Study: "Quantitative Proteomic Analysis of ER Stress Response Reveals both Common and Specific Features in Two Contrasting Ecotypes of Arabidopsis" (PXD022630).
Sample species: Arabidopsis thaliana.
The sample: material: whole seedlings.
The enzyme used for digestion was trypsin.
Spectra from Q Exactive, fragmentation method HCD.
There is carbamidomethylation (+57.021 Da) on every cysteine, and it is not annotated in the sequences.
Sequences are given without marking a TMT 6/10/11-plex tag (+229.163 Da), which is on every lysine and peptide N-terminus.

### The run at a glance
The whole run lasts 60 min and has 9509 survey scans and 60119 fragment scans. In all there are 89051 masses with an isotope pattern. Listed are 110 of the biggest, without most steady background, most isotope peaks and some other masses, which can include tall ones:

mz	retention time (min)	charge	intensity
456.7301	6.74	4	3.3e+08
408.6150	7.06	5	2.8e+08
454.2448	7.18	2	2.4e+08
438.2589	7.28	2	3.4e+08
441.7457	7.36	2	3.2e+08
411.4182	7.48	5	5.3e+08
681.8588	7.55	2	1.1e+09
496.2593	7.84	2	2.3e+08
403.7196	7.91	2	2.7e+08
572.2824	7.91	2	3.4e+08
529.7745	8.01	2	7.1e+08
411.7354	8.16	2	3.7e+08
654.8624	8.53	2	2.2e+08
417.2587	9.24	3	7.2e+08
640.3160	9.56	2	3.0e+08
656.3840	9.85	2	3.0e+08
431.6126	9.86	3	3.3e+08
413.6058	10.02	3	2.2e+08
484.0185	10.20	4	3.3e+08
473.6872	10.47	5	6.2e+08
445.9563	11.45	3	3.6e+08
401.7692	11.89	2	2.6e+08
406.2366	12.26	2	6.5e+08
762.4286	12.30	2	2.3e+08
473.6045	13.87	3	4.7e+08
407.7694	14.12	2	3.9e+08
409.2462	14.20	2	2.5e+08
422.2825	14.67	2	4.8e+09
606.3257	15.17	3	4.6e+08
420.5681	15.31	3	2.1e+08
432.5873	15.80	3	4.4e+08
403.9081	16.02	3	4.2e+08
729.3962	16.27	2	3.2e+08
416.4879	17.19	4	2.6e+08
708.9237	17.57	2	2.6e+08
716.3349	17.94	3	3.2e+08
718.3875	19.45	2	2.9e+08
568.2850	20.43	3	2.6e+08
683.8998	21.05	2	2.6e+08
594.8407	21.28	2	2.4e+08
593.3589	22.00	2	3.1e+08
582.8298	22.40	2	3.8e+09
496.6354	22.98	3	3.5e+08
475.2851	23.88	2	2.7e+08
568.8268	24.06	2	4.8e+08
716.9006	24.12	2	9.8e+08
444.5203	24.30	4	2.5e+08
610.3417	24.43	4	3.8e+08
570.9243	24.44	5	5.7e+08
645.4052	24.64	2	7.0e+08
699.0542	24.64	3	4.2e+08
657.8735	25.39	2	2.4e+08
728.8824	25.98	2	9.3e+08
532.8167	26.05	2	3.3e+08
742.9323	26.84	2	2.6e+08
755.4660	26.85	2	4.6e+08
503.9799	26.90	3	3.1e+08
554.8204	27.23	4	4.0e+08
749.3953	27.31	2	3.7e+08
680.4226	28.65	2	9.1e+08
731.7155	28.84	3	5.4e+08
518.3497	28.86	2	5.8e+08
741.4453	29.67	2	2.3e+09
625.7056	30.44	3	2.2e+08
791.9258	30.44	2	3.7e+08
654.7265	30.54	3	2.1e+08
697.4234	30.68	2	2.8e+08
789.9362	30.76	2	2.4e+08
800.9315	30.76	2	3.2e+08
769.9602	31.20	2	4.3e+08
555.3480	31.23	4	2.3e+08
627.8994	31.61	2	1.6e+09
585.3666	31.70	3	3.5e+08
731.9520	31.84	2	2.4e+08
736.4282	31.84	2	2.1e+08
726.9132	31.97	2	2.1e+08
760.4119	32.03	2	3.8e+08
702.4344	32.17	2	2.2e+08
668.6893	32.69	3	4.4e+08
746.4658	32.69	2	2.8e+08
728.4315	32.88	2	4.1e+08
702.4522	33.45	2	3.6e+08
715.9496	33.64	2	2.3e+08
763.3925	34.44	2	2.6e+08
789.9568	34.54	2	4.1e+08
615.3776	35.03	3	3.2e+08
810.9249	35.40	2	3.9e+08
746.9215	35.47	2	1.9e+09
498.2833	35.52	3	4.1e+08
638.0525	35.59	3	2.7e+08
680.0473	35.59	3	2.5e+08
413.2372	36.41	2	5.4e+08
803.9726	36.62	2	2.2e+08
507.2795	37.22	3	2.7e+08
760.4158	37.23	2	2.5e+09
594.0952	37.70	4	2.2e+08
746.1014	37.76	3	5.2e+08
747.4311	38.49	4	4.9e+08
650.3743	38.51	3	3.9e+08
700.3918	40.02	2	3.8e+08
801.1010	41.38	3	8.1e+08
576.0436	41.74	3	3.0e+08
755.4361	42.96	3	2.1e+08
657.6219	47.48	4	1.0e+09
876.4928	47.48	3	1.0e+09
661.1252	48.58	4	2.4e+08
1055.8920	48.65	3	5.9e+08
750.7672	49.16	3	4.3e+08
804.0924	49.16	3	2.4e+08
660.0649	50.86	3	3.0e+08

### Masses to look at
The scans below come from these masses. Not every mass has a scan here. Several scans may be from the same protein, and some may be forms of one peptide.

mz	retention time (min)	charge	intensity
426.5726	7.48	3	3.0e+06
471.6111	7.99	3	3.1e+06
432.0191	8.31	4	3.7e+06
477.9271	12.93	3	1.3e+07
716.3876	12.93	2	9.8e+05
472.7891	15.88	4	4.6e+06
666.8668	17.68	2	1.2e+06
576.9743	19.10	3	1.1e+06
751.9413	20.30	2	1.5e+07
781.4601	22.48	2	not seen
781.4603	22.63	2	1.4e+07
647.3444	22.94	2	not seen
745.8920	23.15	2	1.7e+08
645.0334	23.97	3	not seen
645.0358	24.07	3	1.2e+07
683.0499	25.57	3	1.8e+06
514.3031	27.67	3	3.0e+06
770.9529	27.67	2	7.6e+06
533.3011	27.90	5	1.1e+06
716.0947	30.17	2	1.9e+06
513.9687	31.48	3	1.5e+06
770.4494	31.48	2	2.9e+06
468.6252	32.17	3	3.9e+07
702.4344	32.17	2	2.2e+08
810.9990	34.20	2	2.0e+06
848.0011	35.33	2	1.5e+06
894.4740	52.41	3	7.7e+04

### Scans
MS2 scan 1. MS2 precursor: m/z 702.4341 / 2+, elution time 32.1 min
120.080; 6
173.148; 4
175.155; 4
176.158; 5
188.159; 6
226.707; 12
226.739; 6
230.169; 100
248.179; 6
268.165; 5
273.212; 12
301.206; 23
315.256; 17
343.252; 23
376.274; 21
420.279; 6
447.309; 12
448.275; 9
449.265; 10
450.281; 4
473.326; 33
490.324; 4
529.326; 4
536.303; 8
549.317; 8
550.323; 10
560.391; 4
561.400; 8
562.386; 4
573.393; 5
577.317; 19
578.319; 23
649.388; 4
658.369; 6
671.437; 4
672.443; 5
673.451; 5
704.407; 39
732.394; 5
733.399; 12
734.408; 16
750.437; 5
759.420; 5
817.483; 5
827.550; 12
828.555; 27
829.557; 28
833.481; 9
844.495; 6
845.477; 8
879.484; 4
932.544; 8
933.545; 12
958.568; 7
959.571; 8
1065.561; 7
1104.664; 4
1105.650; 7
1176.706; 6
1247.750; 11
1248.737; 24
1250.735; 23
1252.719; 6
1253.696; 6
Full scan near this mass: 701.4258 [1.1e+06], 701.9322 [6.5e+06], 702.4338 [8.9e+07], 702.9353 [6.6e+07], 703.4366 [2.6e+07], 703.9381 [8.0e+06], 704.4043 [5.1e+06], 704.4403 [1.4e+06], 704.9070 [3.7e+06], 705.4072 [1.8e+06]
Ions assigned: y1 +K (376.274) | y2 +A (447.309) | y3 +L (560.391) | y6 +PGL (827.550) | b1 +A (301.206) | b2 +F (448.275) | b3 +E (577.317) | a1 (273.212) | a2 (420.279) | a3 (549.317) | imm. F (120.080) | intact tag (230.169)
Candidate: AFEPGLLAK
Reliability: very likely
Other candidates: nothing close

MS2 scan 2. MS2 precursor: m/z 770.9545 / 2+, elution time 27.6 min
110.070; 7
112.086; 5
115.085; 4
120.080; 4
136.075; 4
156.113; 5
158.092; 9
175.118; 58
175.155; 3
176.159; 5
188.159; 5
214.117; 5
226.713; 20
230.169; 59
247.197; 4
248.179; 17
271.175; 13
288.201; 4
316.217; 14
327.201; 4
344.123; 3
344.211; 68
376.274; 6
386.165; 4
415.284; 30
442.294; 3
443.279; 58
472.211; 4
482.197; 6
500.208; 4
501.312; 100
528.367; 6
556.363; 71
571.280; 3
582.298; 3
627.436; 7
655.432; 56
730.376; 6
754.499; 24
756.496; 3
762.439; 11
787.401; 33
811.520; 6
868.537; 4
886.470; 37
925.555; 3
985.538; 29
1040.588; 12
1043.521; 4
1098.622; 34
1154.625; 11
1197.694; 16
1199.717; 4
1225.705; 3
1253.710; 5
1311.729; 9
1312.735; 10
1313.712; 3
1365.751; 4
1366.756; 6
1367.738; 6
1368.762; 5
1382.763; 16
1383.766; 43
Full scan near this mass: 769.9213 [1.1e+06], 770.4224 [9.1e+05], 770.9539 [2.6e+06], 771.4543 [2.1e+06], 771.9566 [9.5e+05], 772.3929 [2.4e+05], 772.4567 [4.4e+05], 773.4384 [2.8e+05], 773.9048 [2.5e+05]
Ions assigned: y1 +R (175.118) | y2 +L (288.201) | y5 +GGV (501.312) | y8 +GGD (730.376) | y9 +G (787.401) | y10 +V (886.470) | y11 +V (985.538) | y12 +L (1098.622) | y13 +V (1197.694) | b1 +N (344.211) | b2 +V (443.279) | b3 +L (556.363) | b4 +V (655.432) | b5 +V (754.499) | b6 +G (811.520) | b7 +G (868.537) | b8 +G (925.555) | b9 +D (1040.588) | b11 +GG (1154.625) | y1-NH3 (158.092) | y2-NH3 (271.175) | a1 (316.217) | a2 (415.284) | a3 (528.367) | a4 (627.436) | precursor-NH3++ (762.439) | internal VGG (214.117) | internal GGVL (327.201) | imm. R-NH3 (112.086) | intact tag (230.169)
Candidate: NVLVVGGGDGGVLR
Reliability: near certain
Other candidates: nothing close

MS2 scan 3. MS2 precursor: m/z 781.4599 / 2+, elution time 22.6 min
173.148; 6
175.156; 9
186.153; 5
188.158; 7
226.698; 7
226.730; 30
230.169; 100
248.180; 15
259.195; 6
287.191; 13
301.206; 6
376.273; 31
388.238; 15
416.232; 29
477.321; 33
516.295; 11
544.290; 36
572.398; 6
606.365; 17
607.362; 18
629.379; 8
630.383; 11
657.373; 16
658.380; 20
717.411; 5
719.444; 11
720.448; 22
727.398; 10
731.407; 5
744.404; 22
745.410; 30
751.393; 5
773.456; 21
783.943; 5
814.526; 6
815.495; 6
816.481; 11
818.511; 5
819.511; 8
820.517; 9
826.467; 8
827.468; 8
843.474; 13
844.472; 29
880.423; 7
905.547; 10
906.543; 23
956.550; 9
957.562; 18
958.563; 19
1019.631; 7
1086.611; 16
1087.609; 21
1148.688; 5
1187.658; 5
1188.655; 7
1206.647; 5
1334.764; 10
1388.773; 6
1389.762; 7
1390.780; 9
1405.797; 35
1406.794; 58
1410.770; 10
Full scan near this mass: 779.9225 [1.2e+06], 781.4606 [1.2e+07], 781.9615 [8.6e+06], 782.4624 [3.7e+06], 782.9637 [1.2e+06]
Ions assigned: y1 +K (376.273) | y2 +T (477.321) | y3 +E (606.365) | y4 +I (719.444) | y5 +V (818.511) | y6 +S (905.547) | b1 +G (287.191) | b2 +E (416.232) | b3 +Q (544.290) | b4 +L (657.373) | b5 +S (744.404) | b6 +V (843.474) | b7 +I (956.550) | a1 (259.195) | a2 (388.238) | a3 (516.295) | a4 (629.379) | intact tag (230.169)
Candidate: GEQLSVIETK
Reliability: near certain
Other candidates: nothing close

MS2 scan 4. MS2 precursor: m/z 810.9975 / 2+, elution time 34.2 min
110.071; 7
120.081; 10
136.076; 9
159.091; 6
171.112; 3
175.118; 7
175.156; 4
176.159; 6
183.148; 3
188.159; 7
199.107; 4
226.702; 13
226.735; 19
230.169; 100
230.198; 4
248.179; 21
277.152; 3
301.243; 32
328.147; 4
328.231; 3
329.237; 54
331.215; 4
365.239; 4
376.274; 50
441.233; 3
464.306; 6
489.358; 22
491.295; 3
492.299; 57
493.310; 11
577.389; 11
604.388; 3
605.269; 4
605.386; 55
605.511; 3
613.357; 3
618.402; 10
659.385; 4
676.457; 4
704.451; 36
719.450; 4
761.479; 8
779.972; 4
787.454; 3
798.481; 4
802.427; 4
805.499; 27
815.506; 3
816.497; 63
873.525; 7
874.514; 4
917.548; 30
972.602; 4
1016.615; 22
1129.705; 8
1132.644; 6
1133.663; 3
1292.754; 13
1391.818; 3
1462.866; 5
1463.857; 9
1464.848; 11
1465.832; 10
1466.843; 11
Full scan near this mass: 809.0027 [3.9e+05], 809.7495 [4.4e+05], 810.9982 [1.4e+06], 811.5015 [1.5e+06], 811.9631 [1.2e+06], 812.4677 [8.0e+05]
Ions assigned: y1 +K (376.274) | y2 +I (489.358) | y3 +E (618.402) | y4 +T (719.450) | y5 +P (816.497) | y6 +T (917.548) | y7 +V (1016.615) | y8 +I (1129.705) | y9 +Y (1292.754) | b1 +V (329.237) | b2 +Y (492.299) | b3 +I (605.386) | b4 +V (704.451) | b5 +T (805.499) | b8 +PTE (1132.644) | y5-H2O (798.481) | a1 (301.243) | a2 (464.306) | a3 (577.389) | a4 (676.457) | internal TP-CO (171.112) | internal TP (199.107) | internal YI (277.152) | internal PTE (328.147) | internal PTEI (441.233) | imm. Y (136.076) | intact tag (230.169) | b2 iso1 (493.310) | b8 iso1 (1133.663)
Candidate: VYIVTPTEIK
Reliability: near certain
Other candidates: nothing close

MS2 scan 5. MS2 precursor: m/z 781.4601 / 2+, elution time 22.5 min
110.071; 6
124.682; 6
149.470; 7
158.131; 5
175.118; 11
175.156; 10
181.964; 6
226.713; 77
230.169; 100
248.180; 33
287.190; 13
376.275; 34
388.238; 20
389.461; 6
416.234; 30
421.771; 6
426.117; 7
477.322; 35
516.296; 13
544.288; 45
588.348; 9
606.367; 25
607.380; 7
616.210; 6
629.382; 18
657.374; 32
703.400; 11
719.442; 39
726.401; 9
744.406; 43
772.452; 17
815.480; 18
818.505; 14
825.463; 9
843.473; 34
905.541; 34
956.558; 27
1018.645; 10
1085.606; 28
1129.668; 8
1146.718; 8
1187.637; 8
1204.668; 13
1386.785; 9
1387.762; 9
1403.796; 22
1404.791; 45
Same precursor as scan 3 and at about the same time. The peaks in common include scan 3's b6, b7, y1, y2, y3, y4, y5 and y6.
Ions assigned: y1 +K (376.275) | y2 +T (477.322) | y3 +E (606.367) | y4 +I (719.442) | y5 +V (818.505) | y6 +S (905.541) | y7 +L (1018.645) | b1 +G (287.190) | b2 +E (416.234) | b3 +Q (544.288) | b4 +L (657.374) | b5 +S (744.406) | b6 +V (843.473) | b7 +I (956.558) | b8 +E (1085.606) | y3-H2O (588.348) | y8-NH3 (1129.668) | b5-H2O (726.401) | b6-H2O (825.463) | a2 (388.238) | a3 (516.296) | a4 (629.382) | a6 (815.480) | precursor-H2O++ (772.452) | intact tag (230.169) | y3 iso1 (607.380)
Candidate: GEQLSVIETK
Reliability: near certain
Other candidates: nothing close

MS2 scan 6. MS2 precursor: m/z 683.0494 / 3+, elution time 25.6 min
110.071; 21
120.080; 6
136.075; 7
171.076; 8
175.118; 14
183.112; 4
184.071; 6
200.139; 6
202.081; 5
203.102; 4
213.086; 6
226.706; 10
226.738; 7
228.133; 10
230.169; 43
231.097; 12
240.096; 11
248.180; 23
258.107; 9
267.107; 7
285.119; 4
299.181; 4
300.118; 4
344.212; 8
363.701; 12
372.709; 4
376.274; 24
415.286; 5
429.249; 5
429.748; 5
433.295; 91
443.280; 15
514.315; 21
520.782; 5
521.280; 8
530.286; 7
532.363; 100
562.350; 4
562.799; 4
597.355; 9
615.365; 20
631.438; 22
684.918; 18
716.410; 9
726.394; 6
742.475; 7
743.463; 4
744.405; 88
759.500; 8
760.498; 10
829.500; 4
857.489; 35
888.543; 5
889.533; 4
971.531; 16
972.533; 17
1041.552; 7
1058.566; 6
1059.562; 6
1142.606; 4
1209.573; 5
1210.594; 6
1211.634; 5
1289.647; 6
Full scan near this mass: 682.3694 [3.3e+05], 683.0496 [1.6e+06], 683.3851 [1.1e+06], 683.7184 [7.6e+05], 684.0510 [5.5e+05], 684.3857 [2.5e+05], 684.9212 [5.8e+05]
Ions assigned: y1 +K (376.274) | y2 +G (433.295) | y3 +V (532.363) | b1 +N (344.212) | b2 +V (443.280) | b3 +A (514.315) | b4 +T (615.365) | b5 +E (744.405) | b6 +I (857.489) | b7 +N (971.531) | b8 +S (1058.566) | b4-H2O (597.355) | b5-H2O (726.394) | a2 (415.286) | a5 (716.410) | a6 (829.500) | internal NS-H2O (184.071) | internal IN-CO (200.139) | internal NS (202.081) | internal TE-CO (203.102) | internal TE-H2O (213.086) | internal IN (228.133) | internal TE (231.097) | internal EQ-H2O (240.096) | internal EQ (258.107) | intact tag (230.169) | b7 iso1 (972.533) | b8 iso1 (1059.562)
Candidate: NVATEINSTEQVVGK
Reliability: near certain
Other candidates: nothing close

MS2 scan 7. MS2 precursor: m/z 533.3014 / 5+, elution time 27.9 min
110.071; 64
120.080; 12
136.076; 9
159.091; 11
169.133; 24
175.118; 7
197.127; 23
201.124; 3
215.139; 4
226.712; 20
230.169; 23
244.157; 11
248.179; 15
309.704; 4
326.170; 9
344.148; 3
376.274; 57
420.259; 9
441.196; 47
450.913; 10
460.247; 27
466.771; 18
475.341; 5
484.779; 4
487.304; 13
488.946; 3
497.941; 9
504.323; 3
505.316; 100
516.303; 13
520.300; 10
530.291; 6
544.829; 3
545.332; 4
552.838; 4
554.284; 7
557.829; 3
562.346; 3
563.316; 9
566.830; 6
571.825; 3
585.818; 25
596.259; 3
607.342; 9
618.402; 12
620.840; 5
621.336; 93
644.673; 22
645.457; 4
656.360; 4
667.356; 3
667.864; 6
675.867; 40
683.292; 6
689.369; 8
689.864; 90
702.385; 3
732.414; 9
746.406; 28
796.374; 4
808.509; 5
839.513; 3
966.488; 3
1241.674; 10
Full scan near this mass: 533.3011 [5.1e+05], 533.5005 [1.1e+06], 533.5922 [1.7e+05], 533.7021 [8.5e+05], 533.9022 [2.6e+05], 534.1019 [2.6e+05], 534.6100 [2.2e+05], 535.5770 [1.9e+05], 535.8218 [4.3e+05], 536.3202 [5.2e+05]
Ions assigned: y1 +K (376.274) | y2 +E (505.316) | y3 +I (618.402) | y3++ (309.704) | b3 +HKD (839.513) | b3++ (420.259) | b4++ +E (484.779) | b5++ +A (520.300) | b6++ +M (585.818) | b7 +A (1241.674) | b7++ (621.336) | b8++ +H (689.864) | b8+++ (460.247) | b9++ +I (746.406) | b9+++ (497.941) | b10+++ +P (530.291) | b11+++ +V (563.316) | b13+++ +ED (644.673) | y2-H2O (487.304) | y2-H2O++ (244.157) | internal PV-CO (169.133) | internal PV (197.127) | internal PVE (326.170) | internal VED (344.148) | internal PVED (441.196) | internal PVEDL (554.284) | internal PVEDLI (667.356) | imm. H (110.071) | intact tag (230.169)
Candidate: HKDEAMAHIPVEDLIEK
Reliability: near certain
Other candidates: nothing close
Apparently also in the isolation window: NATWTLSNFCR [z=3] - y1 (175.118) | b3 (516.303) | y4 (596.259) | y5 (683.292) | b4 (702.385) | y6 (796.374)

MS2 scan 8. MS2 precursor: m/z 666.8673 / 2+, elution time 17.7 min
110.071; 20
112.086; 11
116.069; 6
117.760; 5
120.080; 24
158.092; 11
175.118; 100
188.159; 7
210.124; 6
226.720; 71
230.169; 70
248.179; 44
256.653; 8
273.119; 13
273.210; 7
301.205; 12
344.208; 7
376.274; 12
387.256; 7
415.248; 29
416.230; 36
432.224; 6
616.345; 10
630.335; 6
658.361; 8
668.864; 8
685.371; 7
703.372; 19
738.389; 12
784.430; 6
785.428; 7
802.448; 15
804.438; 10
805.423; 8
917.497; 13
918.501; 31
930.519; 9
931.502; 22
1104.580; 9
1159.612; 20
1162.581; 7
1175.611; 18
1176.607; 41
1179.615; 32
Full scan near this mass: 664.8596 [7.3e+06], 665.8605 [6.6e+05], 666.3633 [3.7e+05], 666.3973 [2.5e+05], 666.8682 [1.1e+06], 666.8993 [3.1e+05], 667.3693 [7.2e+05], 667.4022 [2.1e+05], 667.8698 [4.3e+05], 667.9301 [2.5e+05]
Ions assigned: y1 +R (175.118) | y5 (630.335) | y8 +LSS (917.497) | b1 +A (301.205) | b2 +N[+0.9840] (416.230) | b4 +LS (616.345) | b5 +S (703.372) | b6 +V (802.448) | b7 +Q (930.519) | y1-NH3 (158.092) | y2-NH3 (273.119) | b5-H2O (685.371) | b6-H2O (784.430) | b6-NH3 (785.428) | a1 (273.210) | precursor-NH3++ (658.361) | imm. R-NH3 (112.086) | intact tag (230.169)
Candidate: AN[+0.9840]LSSVQIDR
Reliability: near certain
Other candidates: nothing close

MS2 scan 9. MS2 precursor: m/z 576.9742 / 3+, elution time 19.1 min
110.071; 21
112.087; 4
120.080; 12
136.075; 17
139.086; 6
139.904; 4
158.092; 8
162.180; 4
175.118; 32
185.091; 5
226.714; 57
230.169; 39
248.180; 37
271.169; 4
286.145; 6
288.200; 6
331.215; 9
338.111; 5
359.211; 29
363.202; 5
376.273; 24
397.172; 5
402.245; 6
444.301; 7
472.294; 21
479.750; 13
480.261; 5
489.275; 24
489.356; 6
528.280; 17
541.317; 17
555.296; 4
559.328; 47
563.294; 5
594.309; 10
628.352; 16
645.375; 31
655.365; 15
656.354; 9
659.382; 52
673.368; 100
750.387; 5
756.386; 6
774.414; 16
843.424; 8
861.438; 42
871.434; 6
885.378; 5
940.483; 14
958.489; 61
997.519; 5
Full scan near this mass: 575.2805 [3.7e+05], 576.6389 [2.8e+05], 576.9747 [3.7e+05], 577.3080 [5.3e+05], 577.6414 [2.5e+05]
Ions assigned: y1 +R (175.118) | y2 +L (288.200) | y3 +N (402.245) | y4 +S (489.275) | y6 +GI (659.382) | y7 +D (774.414) | y8 +S (861.438) | y9 +P (958.489) | y9++ (479.750) | y10++ +P (528.280) | b1 +E (359.211) | b2 +L (472.294) | b3 +S (559.328) | b4 +N (673.368) | y1-NH3 (158.092) | y7-H2O (756.386) | y8-H2O (843.424) | y9-H2O (940.483) | b3-H2O (541.317) | b4-H2O (655.365) | a1 (331.215) | a2 (444.301) | a4 (645.375) | internal PS (185.091) | internal PPSD (397.172) | imm. R-NH3 (112.087) | intact tag (230.169)
Candidate: ELSNPPSDGISNLR as its M+1 isotope
Reliability: near certain
Other candidates: nothing close

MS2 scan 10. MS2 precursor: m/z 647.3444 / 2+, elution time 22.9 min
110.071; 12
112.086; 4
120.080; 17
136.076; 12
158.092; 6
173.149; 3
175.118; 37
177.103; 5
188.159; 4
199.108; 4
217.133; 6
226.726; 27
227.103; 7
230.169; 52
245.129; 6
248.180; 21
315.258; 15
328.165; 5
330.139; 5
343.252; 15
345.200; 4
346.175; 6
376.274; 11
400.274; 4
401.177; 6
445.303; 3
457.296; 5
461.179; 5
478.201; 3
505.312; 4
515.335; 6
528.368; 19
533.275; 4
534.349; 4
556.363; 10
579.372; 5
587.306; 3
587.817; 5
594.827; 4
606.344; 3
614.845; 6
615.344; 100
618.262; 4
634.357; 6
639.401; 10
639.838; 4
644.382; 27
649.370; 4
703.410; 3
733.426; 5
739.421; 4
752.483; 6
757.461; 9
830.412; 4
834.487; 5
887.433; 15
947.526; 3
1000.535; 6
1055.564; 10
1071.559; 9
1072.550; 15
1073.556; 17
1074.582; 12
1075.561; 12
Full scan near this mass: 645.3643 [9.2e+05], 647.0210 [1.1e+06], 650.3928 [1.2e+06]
Ions assigned: y1 +R (175.118) | y4 +MGD (478.201) | b1 +I (343.252) | b2 +G (400.274) | b3 +G (457.296) | b4 +V (556.363) | b7 +M[+15.9949]IM (947.526) | y1-NH3 (158.092) | y3-NH3 (330.139) | y4-NH3 (461.179) | y8-CH4SO (830.412) | y9-CH4SO (887.433) | b5-CH4SO (639.401) | b6-CH4SO (752.483) | b9-CH4SO (1055.564) | a1 (315.258) | a4 (528.368) | precursor-CH4SO++ (615.344) | imm. R-NH3 (112.086) | intact tag (230.169)
Candidate: IGGVM[+15.9949]IMGDR
Reliability: near certain
Other candidates: nothing close

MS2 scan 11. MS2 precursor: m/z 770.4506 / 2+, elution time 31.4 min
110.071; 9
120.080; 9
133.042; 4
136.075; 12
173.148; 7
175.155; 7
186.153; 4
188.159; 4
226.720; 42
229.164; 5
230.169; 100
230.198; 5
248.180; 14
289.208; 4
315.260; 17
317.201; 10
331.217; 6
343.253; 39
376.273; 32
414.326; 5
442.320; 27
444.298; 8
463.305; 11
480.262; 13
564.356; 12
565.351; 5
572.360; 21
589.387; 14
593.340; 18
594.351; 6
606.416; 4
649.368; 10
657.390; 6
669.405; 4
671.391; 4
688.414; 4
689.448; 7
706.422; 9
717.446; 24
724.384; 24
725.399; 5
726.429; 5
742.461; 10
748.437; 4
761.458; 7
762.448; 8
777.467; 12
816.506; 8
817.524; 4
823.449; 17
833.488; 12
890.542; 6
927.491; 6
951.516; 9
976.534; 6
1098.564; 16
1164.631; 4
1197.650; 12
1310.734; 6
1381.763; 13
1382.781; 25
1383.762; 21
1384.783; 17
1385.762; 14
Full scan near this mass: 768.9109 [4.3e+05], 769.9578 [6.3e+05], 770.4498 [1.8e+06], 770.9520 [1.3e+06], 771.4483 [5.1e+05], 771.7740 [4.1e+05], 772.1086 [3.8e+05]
Ions assigned: y1 +K (376.273) | y2 +S (463.305) | y3 +T (564.356) | y4 +C (724.384) | y5 +V (823.449) | y6 +Q (951.516) | y7 +F (1098.564) | y8 +V (1197.650) | b1 +L (343.253) | b2 +V (442.320) | b3 +F (589.387) | b4 +Q (717.446) | b5 +V (816.506) | b6 +C (976.534) | b8 +TS (1164.631) | a1 (315.260) | a2 (414.326) | a4 (689.448) | imm. F (120.080) | imm. C(cam) (133.042) | intact tag (230.169) | y3 iso1 (565.351) | y4 iso1 (725.399)
Candidate: LVFQVCTSK
Reliability: near certain
Other candidates: nothing close
Apparently also in the isolation window: SYLIAISGEK [z=2] - b2 (480.262) | b3 (593.340) | y4 (649.368) | b4 (706.422) | y5 (762.448) | b5 (777.467) | y6 (833.488) | b6 (890.542)

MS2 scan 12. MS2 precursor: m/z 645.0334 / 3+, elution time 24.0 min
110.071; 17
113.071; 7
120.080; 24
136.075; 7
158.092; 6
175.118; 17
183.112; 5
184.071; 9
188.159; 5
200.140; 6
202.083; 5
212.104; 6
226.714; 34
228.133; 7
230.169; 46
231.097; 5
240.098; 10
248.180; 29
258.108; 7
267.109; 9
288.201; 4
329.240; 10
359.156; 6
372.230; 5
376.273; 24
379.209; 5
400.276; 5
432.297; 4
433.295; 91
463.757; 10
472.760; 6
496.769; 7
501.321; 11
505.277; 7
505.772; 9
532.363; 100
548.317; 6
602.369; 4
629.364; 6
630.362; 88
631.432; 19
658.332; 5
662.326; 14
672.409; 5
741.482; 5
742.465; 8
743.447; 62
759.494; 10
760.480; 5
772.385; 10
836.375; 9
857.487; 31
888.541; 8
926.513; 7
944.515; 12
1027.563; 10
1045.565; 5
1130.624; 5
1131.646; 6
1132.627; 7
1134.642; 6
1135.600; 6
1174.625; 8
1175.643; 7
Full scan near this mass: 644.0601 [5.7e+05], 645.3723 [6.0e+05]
Compared with scan 6, the neutral mass is about 114.05 Da lighter. Shared peaks include that scan's y1, y2 and y3. Moved by the same mass: scan 6's b2 to 329.240 (b1 here), b3 to 400.276 (b2 here), b4 to 501.321 (b3 here), b5 to 630.362 (b4 here), b6 to 743.447 (b5 here).
Ions assigned: y1 +K (376.273) | y2 +G (433.295) | y3 +V (532.363) | y4 +V (631.432) | y5 +Q (759.494) | y6 +E (888.541) | b1 +V (329.240) | b2 +A (400.276) | b3 +T (501.321) | b4 +E (630.362) | b5 +I (743.447) | b6 +N (857.487) | b7 +S (944.515) | b8 +T (1045.565) | b9 +E (1174.625) | y5-NH3 (742.465) | b7-H2O (926.513) | b8-H2O (1027.563) | a4 (602.369) | internal NS-H2O (184.071) | internal IN-CO (200.140) | internal NS (202.083) | internal IN (228.133) | internal TE (231.097) | internal EQ-H2O (240.098) | internal EQ (258.108) | internal TEQ (359.156) | intact tag (230.169) | b9 iso1 (1175.643)
Candidate: VATEINSTEQVVGK
Reliability: near certain
Other candidates: nothing close

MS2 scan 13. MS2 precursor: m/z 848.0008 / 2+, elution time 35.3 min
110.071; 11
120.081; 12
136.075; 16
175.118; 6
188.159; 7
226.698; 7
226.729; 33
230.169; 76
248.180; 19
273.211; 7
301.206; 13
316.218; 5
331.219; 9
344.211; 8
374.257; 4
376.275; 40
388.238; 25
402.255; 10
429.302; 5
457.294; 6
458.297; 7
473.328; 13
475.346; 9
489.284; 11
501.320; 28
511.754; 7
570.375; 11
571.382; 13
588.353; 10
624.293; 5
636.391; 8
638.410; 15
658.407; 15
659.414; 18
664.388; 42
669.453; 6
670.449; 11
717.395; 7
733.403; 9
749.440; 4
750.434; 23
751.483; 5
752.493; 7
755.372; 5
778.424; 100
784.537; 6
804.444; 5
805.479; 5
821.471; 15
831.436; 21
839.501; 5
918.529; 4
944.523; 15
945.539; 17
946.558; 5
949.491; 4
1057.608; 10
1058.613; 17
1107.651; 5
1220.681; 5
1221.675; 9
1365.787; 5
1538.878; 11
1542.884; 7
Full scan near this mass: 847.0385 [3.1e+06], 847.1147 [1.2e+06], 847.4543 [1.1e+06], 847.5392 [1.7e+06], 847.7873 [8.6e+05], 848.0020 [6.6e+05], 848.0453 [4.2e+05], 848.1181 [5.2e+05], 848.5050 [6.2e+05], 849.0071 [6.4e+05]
Ions assigned: y1 +K (376.275) | y2 +V (475.346) | y3 +Y (638.410) | y4 +L (751.483) | y7 +ENL (1107.651) | b1 +T (331.219) | b2 +A (402.255) | b3 +S (489.284) | b4 +V (588.353) | b5 +E (717.395) | b6 +N (831.436) | b7 +L (944.523) | b8 +L (1057.608) | b9 +Y (1220.681) | a2 (374.257) | precursor-NH3++ (839.501) | imm. Y (136.075) | intact tag (230.169) | b7 iso1 (945.539) | b7 iso2 (946.558)
Candidate: TASVENLLYVK
Reliability: near certain
Other candidates: nothing close

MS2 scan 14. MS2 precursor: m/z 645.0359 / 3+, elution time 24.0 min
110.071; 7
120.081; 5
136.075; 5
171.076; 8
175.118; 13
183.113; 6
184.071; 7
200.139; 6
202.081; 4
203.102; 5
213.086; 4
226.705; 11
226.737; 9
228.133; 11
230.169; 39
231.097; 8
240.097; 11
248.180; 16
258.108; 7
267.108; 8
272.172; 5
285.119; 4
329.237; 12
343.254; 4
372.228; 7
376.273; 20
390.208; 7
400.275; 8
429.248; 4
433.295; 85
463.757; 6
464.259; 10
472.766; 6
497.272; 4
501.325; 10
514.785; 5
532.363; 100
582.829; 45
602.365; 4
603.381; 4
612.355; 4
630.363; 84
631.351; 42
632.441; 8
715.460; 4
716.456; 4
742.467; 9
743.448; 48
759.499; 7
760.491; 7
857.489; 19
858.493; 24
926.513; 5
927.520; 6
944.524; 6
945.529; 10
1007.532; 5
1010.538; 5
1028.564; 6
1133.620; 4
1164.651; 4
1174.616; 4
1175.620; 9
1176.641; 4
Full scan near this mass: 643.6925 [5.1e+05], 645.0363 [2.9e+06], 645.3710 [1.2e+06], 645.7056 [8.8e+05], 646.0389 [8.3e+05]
Same precursor as scan 12 and at about the same time. Shared peaks include that scan's b4, b5, b6, b7, b9, y1, y2 and y3.
Ions assigned: y1 +K (376.273) | y2 +G (433.295) | y3 +V (532.363) | b1 +V (329.237) | b2 +A (400.275) | b3 +T (501.325) | b4 +E (630.363) | b5 +I (743.448) | b6 +N (857.489) | b7 +S (944.524) | b9 +TE (1174.616) | y5-NH3 (742.467) | b4-H2O (612.355) | b7-H2O (926.513) | a4 (602.365) | a5 (715.460) | internal NS-H2O (184.071) | internal IN-CO (200.139) | internal NS (202.081) | internal TE-CO (203.102) | internal TE-H2O (213.086) | internal IN (228.133) | internal TE (231.097) | internal EQ-H2O (240.097) | internal EQ (258.108) | intact tag (230.169) | b7-H2O iso1 (927.520)
Candidate: VATEINSTEQVVGK
Reliability: near certain
Other candidates: nothing close

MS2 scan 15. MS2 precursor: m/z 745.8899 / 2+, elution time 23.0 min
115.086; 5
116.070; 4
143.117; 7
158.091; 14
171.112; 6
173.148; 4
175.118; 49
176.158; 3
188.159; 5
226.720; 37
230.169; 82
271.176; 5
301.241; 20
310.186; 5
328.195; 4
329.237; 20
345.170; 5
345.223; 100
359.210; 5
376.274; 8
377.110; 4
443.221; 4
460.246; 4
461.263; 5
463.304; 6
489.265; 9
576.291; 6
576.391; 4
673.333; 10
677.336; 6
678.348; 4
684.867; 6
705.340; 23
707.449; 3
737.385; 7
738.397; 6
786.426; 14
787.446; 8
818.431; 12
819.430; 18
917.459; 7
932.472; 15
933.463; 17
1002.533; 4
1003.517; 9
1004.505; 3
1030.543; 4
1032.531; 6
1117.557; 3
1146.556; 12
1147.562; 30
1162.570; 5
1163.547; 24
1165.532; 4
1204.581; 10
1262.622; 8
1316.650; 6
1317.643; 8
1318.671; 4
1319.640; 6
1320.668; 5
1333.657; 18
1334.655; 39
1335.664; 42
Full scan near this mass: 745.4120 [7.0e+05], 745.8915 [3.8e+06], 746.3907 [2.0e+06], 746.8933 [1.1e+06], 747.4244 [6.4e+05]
Ions assigned: y1 +R (175.118) | y3 +GL (345.223) | y4 +D (460.246) | y6 +NV (673.333) | y7 +L (786.426) | y9 +SE (1002.533) | y10 +C (1162.570) | b1 +V (329.237) | b2 +C (489.265) | b3 +S (576.291) | b4 +E (705.340) | b5 +L (818.431) | b6 +N (932.472) | b8 +VD (1146.556) | b10 +GL (1316.650) | y1-NH3 (158.091) | y2-NH3 (271.176) | y3-NH3 (328.195) | y4-NH3 (443.221) | a1 (301.241) | a2 (461.263) | a4 (677.336) | precursor-NH3++ (737.385) | internal GL-CO (143.117) | internal GL (171.112) | internal CSE (377.110) | intact tag (230.169) | a4 iso1 (678.348) | b6 iso1 (933.463) | b10 iso1 (1317.643)
Candidate: VCSELNVDGLR
Reliability: near certain
Other candidates: nothing close

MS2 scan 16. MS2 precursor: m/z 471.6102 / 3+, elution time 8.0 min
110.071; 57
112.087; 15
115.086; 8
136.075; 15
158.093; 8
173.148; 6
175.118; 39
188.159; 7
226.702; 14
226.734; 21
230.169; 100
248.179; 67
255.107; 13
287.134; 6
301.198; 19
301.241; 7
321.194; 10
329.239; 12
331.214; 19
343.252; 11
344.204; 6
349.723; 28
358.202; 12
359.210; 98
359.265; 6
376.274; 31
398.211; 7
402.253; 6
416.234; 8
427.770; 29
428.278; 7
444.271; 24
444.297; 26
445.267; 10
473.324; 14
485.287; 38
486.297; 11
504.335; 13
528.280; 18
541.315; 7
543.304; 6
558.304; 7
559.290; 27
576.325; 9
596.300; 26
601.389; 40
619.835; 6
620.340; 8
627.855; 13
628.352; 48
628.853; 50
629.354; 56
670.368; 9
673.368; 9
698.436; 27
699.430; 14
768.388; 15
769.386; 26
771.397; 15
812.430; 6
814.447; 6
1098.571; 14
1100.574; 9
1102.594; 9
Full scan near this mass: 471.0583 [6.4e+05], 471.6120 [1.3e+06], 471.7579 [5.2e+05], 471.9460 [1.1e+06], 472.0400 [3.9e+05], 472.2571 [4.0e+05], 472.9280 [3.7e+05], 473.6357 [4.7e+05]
Ions assigned: y1 +K (376.274) | y2 +Q (504.335) | y3 +P (601.389) | y3++ (301.198) | y4 +P (698.436) | y4++ (349.723) | y5++ +R (427.770) | y6++ +D (485.287) | b1 +V (329.239) | b2 +D (444.271) | b3 +D (559.290) | b4++ +R (358.202) | b5 +P (812.430) | b5-NH3++ (398.211) | a1 (301.241) | imm. R-NH3 (112.087) | intact tag (230.169) | y5++ iso1 (428.278) | b2 iso1 (445.267) | y4 iso1 (699.430)
Candidate: VDDRPPQK
Reliability: near certain
Other candidates: nothing close

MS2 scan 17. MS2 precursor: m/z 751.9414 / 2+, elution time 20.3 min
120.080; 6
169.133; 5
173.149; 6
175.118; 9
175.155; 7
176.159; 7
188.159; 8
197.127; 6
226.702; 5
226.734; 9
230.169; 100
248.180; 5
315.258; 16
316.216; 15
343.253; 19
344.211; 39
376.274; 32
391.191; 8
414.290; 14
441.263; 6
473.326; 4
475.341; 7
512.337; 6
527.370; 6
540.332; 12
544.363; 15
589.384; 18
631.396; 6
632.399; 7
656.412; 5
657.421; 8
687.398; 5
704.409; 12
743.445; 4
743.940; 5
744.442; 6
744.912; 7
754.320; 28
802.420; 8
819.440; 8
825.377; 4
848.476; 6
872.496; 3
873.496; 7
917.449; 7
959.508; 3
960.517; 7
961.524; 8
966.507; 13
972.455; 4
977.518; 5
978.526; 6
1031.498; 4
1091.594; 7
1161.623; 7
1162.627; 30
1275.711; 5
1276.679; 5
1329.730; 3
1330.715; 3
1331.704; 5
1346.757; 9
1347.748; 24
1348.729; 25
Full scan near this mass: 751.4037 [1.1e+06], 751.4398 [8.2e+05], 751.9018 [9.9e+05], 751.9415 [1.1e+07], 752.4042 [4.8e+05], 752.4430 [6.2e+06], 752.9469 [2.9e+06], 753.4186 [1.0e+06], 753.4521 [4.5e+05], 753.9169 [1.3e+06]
Ions assigned: y1 +K (376.274) | y3 +PA (544.363) | y4 +S (631.396) | b1 +I (343.253) | b2 +A (414.290) | b3 +L (527.370) | b4 +E (656.412) | b5 +S (743.445) | b6 +E (872.496) | b7 +S (959.508) | a1 (315.258) | intact tag (230.169)
Candidate: IALESESPAK
Reliability: near certain
Other candidates: nothing close

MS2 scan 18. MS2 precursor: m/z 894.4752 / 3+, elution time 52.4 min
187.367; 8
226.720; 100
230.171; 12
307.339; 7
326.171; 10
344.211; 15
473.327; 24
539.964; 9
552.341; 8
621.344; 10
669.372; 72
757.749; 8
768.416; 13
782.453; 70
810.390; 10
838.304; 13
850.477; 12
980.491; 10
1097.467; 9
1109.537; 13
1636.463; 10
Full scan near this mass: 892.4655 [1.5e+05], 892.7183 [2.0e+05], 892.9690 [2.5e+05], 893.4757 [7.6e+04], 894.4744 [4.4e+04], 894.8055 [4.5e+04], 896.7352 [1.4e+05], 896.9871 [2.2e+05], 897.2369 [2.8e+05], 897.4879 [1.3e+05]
Ions assigned: y2 +PK (473.327) | y5 +FET (850.477) | b3 +YLD (621.344) | b4 +F (768.416) | b6 +PD (980.491) | b7 +E (1109.537) | intact tag (230.171)
Candidate: YLDFPDEPLDNALVFETPK
Reliability: very likely
Other candidates: nothing close

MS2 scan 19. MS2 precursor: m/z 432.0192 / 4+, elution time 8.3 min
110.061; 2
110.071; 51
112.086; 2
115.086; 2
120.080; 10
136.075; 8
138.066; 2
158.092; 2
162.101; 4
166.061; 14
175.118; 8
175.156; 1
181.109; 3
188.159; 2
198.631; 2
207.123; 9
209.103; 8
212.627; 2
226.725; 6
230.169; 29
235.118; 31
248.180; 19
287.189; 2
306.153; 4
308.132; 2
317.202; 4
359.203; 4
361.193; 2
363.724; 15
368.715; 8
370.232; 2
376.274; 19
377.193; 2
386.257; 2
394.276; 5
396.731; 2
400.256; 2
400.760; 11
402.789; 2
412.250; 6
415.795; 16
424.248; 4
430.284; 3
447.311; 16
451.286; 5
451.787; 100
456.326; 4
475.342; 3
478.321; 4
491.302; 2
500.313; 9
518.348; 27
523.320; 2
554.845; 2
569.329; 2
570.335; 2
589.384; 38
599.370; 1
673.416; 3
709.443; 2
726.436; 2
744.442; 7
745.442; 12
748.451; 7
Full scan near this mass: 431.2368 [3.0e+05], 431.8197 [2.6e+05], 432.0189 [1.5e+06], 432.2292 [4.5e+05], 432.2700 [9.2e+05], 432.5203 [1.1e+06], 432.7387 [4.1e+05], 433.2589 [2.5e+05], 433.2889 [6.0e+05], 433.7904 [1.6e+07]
Ions assigned: y1 +K (376.274) | y2 +A (447.311) | y3 +A (518.348) | y4 +A (589.384) | y5 +H (726.436) | y5++ (363.724) | y6++ +P (412.250) | b1 +S (317.202) | b2 +I (430.284) | b3++ +K (394.276) | b4++ +D (451.787) | b5++ +P (500.313) | internal HA-CO (181.109) | internal PH-CO (207.123) | internal HA (209.103) | internal PH (235.118) | internal PHA (306.153) | internal PHAA (377.193) | internal KDP (570.335) | imm. H (110.071) | intact tag (230.169)
Candidate: SIKDPHAAAK
Reliability: near certain
Other candidates: nothing close

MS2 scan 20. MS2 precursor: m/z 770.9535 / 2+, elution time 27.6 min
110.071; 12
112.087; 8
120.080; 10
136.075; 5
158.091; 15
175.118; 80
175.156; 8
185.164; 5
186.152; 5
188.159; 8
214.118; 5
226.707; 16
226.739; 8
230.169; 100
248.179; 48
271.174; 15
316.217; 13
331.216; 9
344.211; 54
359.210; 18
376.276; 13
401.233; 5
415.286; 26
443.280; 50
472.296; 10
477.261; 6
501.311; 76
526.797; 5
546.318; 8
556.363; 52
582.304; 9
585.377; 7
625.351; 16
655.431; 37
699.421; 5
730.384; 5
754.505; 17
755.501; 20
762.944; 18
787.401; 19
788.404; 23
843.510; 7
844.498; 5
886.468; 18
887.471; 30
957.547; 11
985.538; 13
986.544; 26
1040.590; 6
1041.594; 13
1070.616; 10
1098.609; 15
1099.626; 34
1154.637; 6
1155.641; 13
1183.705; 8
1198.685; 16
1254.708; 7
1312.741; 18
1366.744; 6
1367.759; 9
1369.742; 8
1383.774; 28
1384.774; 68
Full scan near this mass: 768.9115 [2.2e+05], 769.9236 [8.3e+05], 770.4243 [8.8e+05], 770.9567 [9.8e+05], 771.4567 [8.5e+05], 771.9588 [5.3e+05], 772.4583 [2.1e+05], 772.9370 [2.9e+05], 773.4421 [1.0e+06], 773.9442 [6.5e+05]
Same precursor as scan 2 and at about the same time. The peaks in common include that scan's b9, b11, y1, y5, y8, y9, y10 and y11.
Ions assigned: y1 +R (175.118) | y5 (501.311) | y8 +GGD (730.384) | y9 +G (787.401) | y10 +V (886.468) | y11 +V (985.538) | b1 +N (344.211) | b2 +V (443.280) | b3 +L (556.363) | b4 +V (655.431) | b5 +V (754.505) | b9 (1040.590) | b11 +GG (1154.637) | y1-NH3 (158.091) | y2-NH3 (271.174) | a1 (316.217) | a2 (415.286) | internal VGG (214.118) | imm. R-NH3 (112.087) | intact tag (230.169)
Candidate: NVLVVGGGDGGVLR
Reliability: near certain
Other candidates: nothing close
Apparently also in the isolation window: ELLNGQSVVVVR [z=2] - b2 (472.296) | b3 (585.377) | b4 (699.421) | y8 (843.510) | y9 (957.547) | y10 (1070.616) | y11 (1183.705)

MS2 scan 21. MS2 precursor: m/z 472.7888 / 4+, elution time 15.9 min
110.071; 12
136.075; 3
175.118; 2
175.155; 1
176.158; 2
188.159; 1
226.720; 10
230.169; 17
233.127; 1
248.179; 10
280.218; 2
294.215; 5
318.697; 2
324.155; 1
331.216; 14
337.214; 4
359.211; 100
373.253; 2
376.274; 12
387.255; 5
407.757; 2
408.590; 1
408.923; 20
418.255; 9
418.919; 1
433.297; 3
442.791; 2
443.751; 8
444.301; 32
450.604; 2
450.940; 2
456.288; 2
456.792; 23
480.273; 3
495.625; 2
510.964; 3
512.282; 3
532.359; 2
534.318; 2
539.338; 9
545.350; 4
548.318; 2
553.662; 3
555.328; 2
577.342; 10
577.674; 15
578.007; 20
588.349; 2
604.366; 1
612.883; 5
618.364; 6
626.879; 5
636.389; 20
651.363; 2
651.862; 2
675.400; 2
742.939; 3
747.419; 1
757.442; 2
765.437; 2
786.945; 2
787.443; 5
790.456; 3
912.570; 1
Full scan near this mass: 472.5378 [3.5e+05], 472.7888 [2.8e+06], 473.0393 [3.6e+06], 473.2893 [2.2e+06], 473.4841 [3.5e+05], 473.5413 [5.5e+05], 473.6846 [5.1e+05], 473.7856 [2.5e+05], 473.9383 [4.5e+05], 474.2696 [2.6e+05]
Ions assigned: y1 +K (376.274) | y2 +Y (539.338) | y3 +P (636.389) | y3++ (318.697) | y4 +E (765.437) | y6++ +PP (480.273) | y8++ +WR (651.363) | b1++ +K (294.215) | b2++ +W (387.255) | b6++ (626.879) | b6+++ (418.255) | b7++ +P (675.400) | b7+++ (450.604) | y4-H2O (747.419) | b3-NH3 (912.570) | b3-NH3++ (456.792) | b6-NH3++ (618.364) | internal PPE (324.155) | imm. Y (136.075) | intact tag (230.169) | b7+++ iso1 (450.940) | y8++ iso1 (651.862)
Candidate: KWRPPEPYK
Reliability: near certain
Other candidates: nothing close

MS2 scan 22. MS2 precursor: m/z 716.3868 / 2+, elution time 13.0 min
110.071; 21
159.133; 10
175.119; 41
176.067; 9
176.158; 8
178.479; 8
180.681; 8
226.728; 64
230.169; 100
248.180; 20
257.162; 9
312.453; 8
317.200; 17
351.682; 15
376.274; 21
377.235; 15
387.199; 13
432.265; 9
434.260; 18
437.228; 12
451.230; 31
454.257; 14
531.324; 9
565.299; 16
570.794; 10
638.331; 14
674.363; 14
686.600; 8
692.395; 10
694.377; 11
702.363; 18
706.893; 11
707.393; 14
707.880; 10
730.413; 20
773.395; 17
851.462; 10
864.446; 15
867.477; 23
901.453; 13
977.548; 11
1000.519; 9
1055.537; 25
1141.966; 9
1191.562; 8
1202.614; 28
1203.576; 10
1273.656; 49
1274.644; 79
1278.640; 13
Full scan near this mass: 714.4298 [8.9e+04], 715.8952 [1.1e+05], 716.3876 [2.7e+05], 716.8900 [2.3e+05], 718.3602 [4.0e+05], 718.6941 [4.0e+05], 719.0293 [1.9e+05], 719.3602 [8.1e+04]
Ions assigned: y1 +R (175.119) | y5 (531.324) | y7 +AQ (730.413) | y8 +H (867.477) | y10 +GM (1055.537) | b1 +F (377.235) | b2 +G (434.260) | b3 +M (565.299) | b4 +H (702.363) | b5 +A (773.395) | b5++ (387.199) | b6 +Q (901.453) | b6++ (451.230) | b7 +V (1000.519) | y2-NH3 (257.162) | b9-H2O++ (570.794) | a4 (674.363) | precursor-H2O++ (707.393) | precursor-NH3++ (707.880) | imm. H (110.071) | intact tag (230.169)
Candidate: FGMHAQVGTVR
Reliability: near certain
Other candidates: nothing close

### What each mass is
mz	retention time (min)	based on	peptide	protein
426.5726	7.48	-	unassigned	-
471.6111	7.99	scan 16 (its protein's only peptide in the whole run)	VDDRPPQK	Putative receptor-like protein kinase (Q9ZQC2) (rests on one peptide)
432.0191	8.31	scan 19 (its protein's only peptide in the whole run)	SIKDPHAAAK	At4g28400 (rests on one peptide)
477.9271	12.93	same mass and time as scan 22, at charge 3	FGMHAQVGTVR	CHLI1 (or a close relative)
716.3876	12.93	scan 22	FGMHAQVGTVR	CHLI1 (or a close relative)
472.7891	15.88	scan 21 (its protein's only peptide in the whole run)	KWRPPEPYK	RPL6 (rests on one peptide)
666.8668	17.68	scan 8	AN[+0.9840]LSSVQIDR	CHLI1
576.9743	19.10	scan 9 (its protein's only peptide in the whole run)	ELSNPPSDGISNLR as its M+1 isotope	BUB3.1 (or a close relative) (rests on one peptide)
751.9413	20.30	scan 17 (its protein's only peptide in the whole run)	IALESESPAK	Remorin (A0A178VD02) (rests on one peptide)
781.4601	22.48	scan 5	GEQLSVIETK	a variant or close relative of CHLI1
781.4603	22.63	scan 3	GEQLSVIETK	a variant or close relative of CHLI1
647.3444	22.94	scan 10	IGGVM[+15.9949]IMGDR	CHLI1 (or a close relative)
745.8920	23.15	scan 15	VCSELNVDGLR	CHLI1
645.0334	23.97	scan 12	VATEINSTEQVVGK	CHLI1
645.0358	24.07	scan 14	VATEINSTEQVVGK	CHLI1
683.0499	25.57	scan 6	NVATEINSTEQVVGK	CHLI1
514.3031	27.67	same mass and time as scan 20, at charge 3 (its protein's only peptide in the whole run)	NVLVVGGGDGGVLR	SPMS (rests on one peptide)
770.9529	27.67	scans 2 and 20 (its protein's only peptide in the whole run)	NVLVVGGGDGGVLR	SPMS (rests on one peptide)
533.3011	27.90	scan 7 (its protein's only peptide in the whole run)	HKDEAMAHIPVEDLIEK	AHA3 (rests on one peptide)
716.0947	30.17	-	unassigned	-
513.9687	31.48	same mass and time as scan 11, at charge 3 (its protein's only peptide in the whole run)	LVFQVCTSK	RPT3 (rests on one peptide)
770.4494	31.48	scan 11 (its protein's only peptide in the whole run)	LVFQVCTSK	RPT3 (rests on one peptide)
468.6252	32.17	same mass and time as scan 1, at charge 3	AFEPGLLAK	CHLI1 (or a close relative)
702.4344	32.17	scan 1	AFEPGLLAK	CHLI1 (or a close relative)
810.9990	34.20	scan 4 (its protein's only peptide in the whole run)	VYIVTPTEIK	PBC1 (rests on one peptide)
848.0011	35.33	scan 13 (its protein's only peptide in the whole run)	TASVENLLYVK	XCT (rests on one peptide)
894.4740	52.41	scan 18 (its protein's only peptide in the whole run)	YLDFPDEPLDNALVFETPK	Agenet domain-containing protein (A0A5S9YDX4) (rests on one peptide)

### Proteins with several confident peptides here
- Scans 1, 3, 5, 6, 8, 10, 12, 14, 15 and 22: 8 peptides of Magnesium-chelatase subunit ChlI-1, chloroplastic (CHLI1, P16127) or of its close relatives.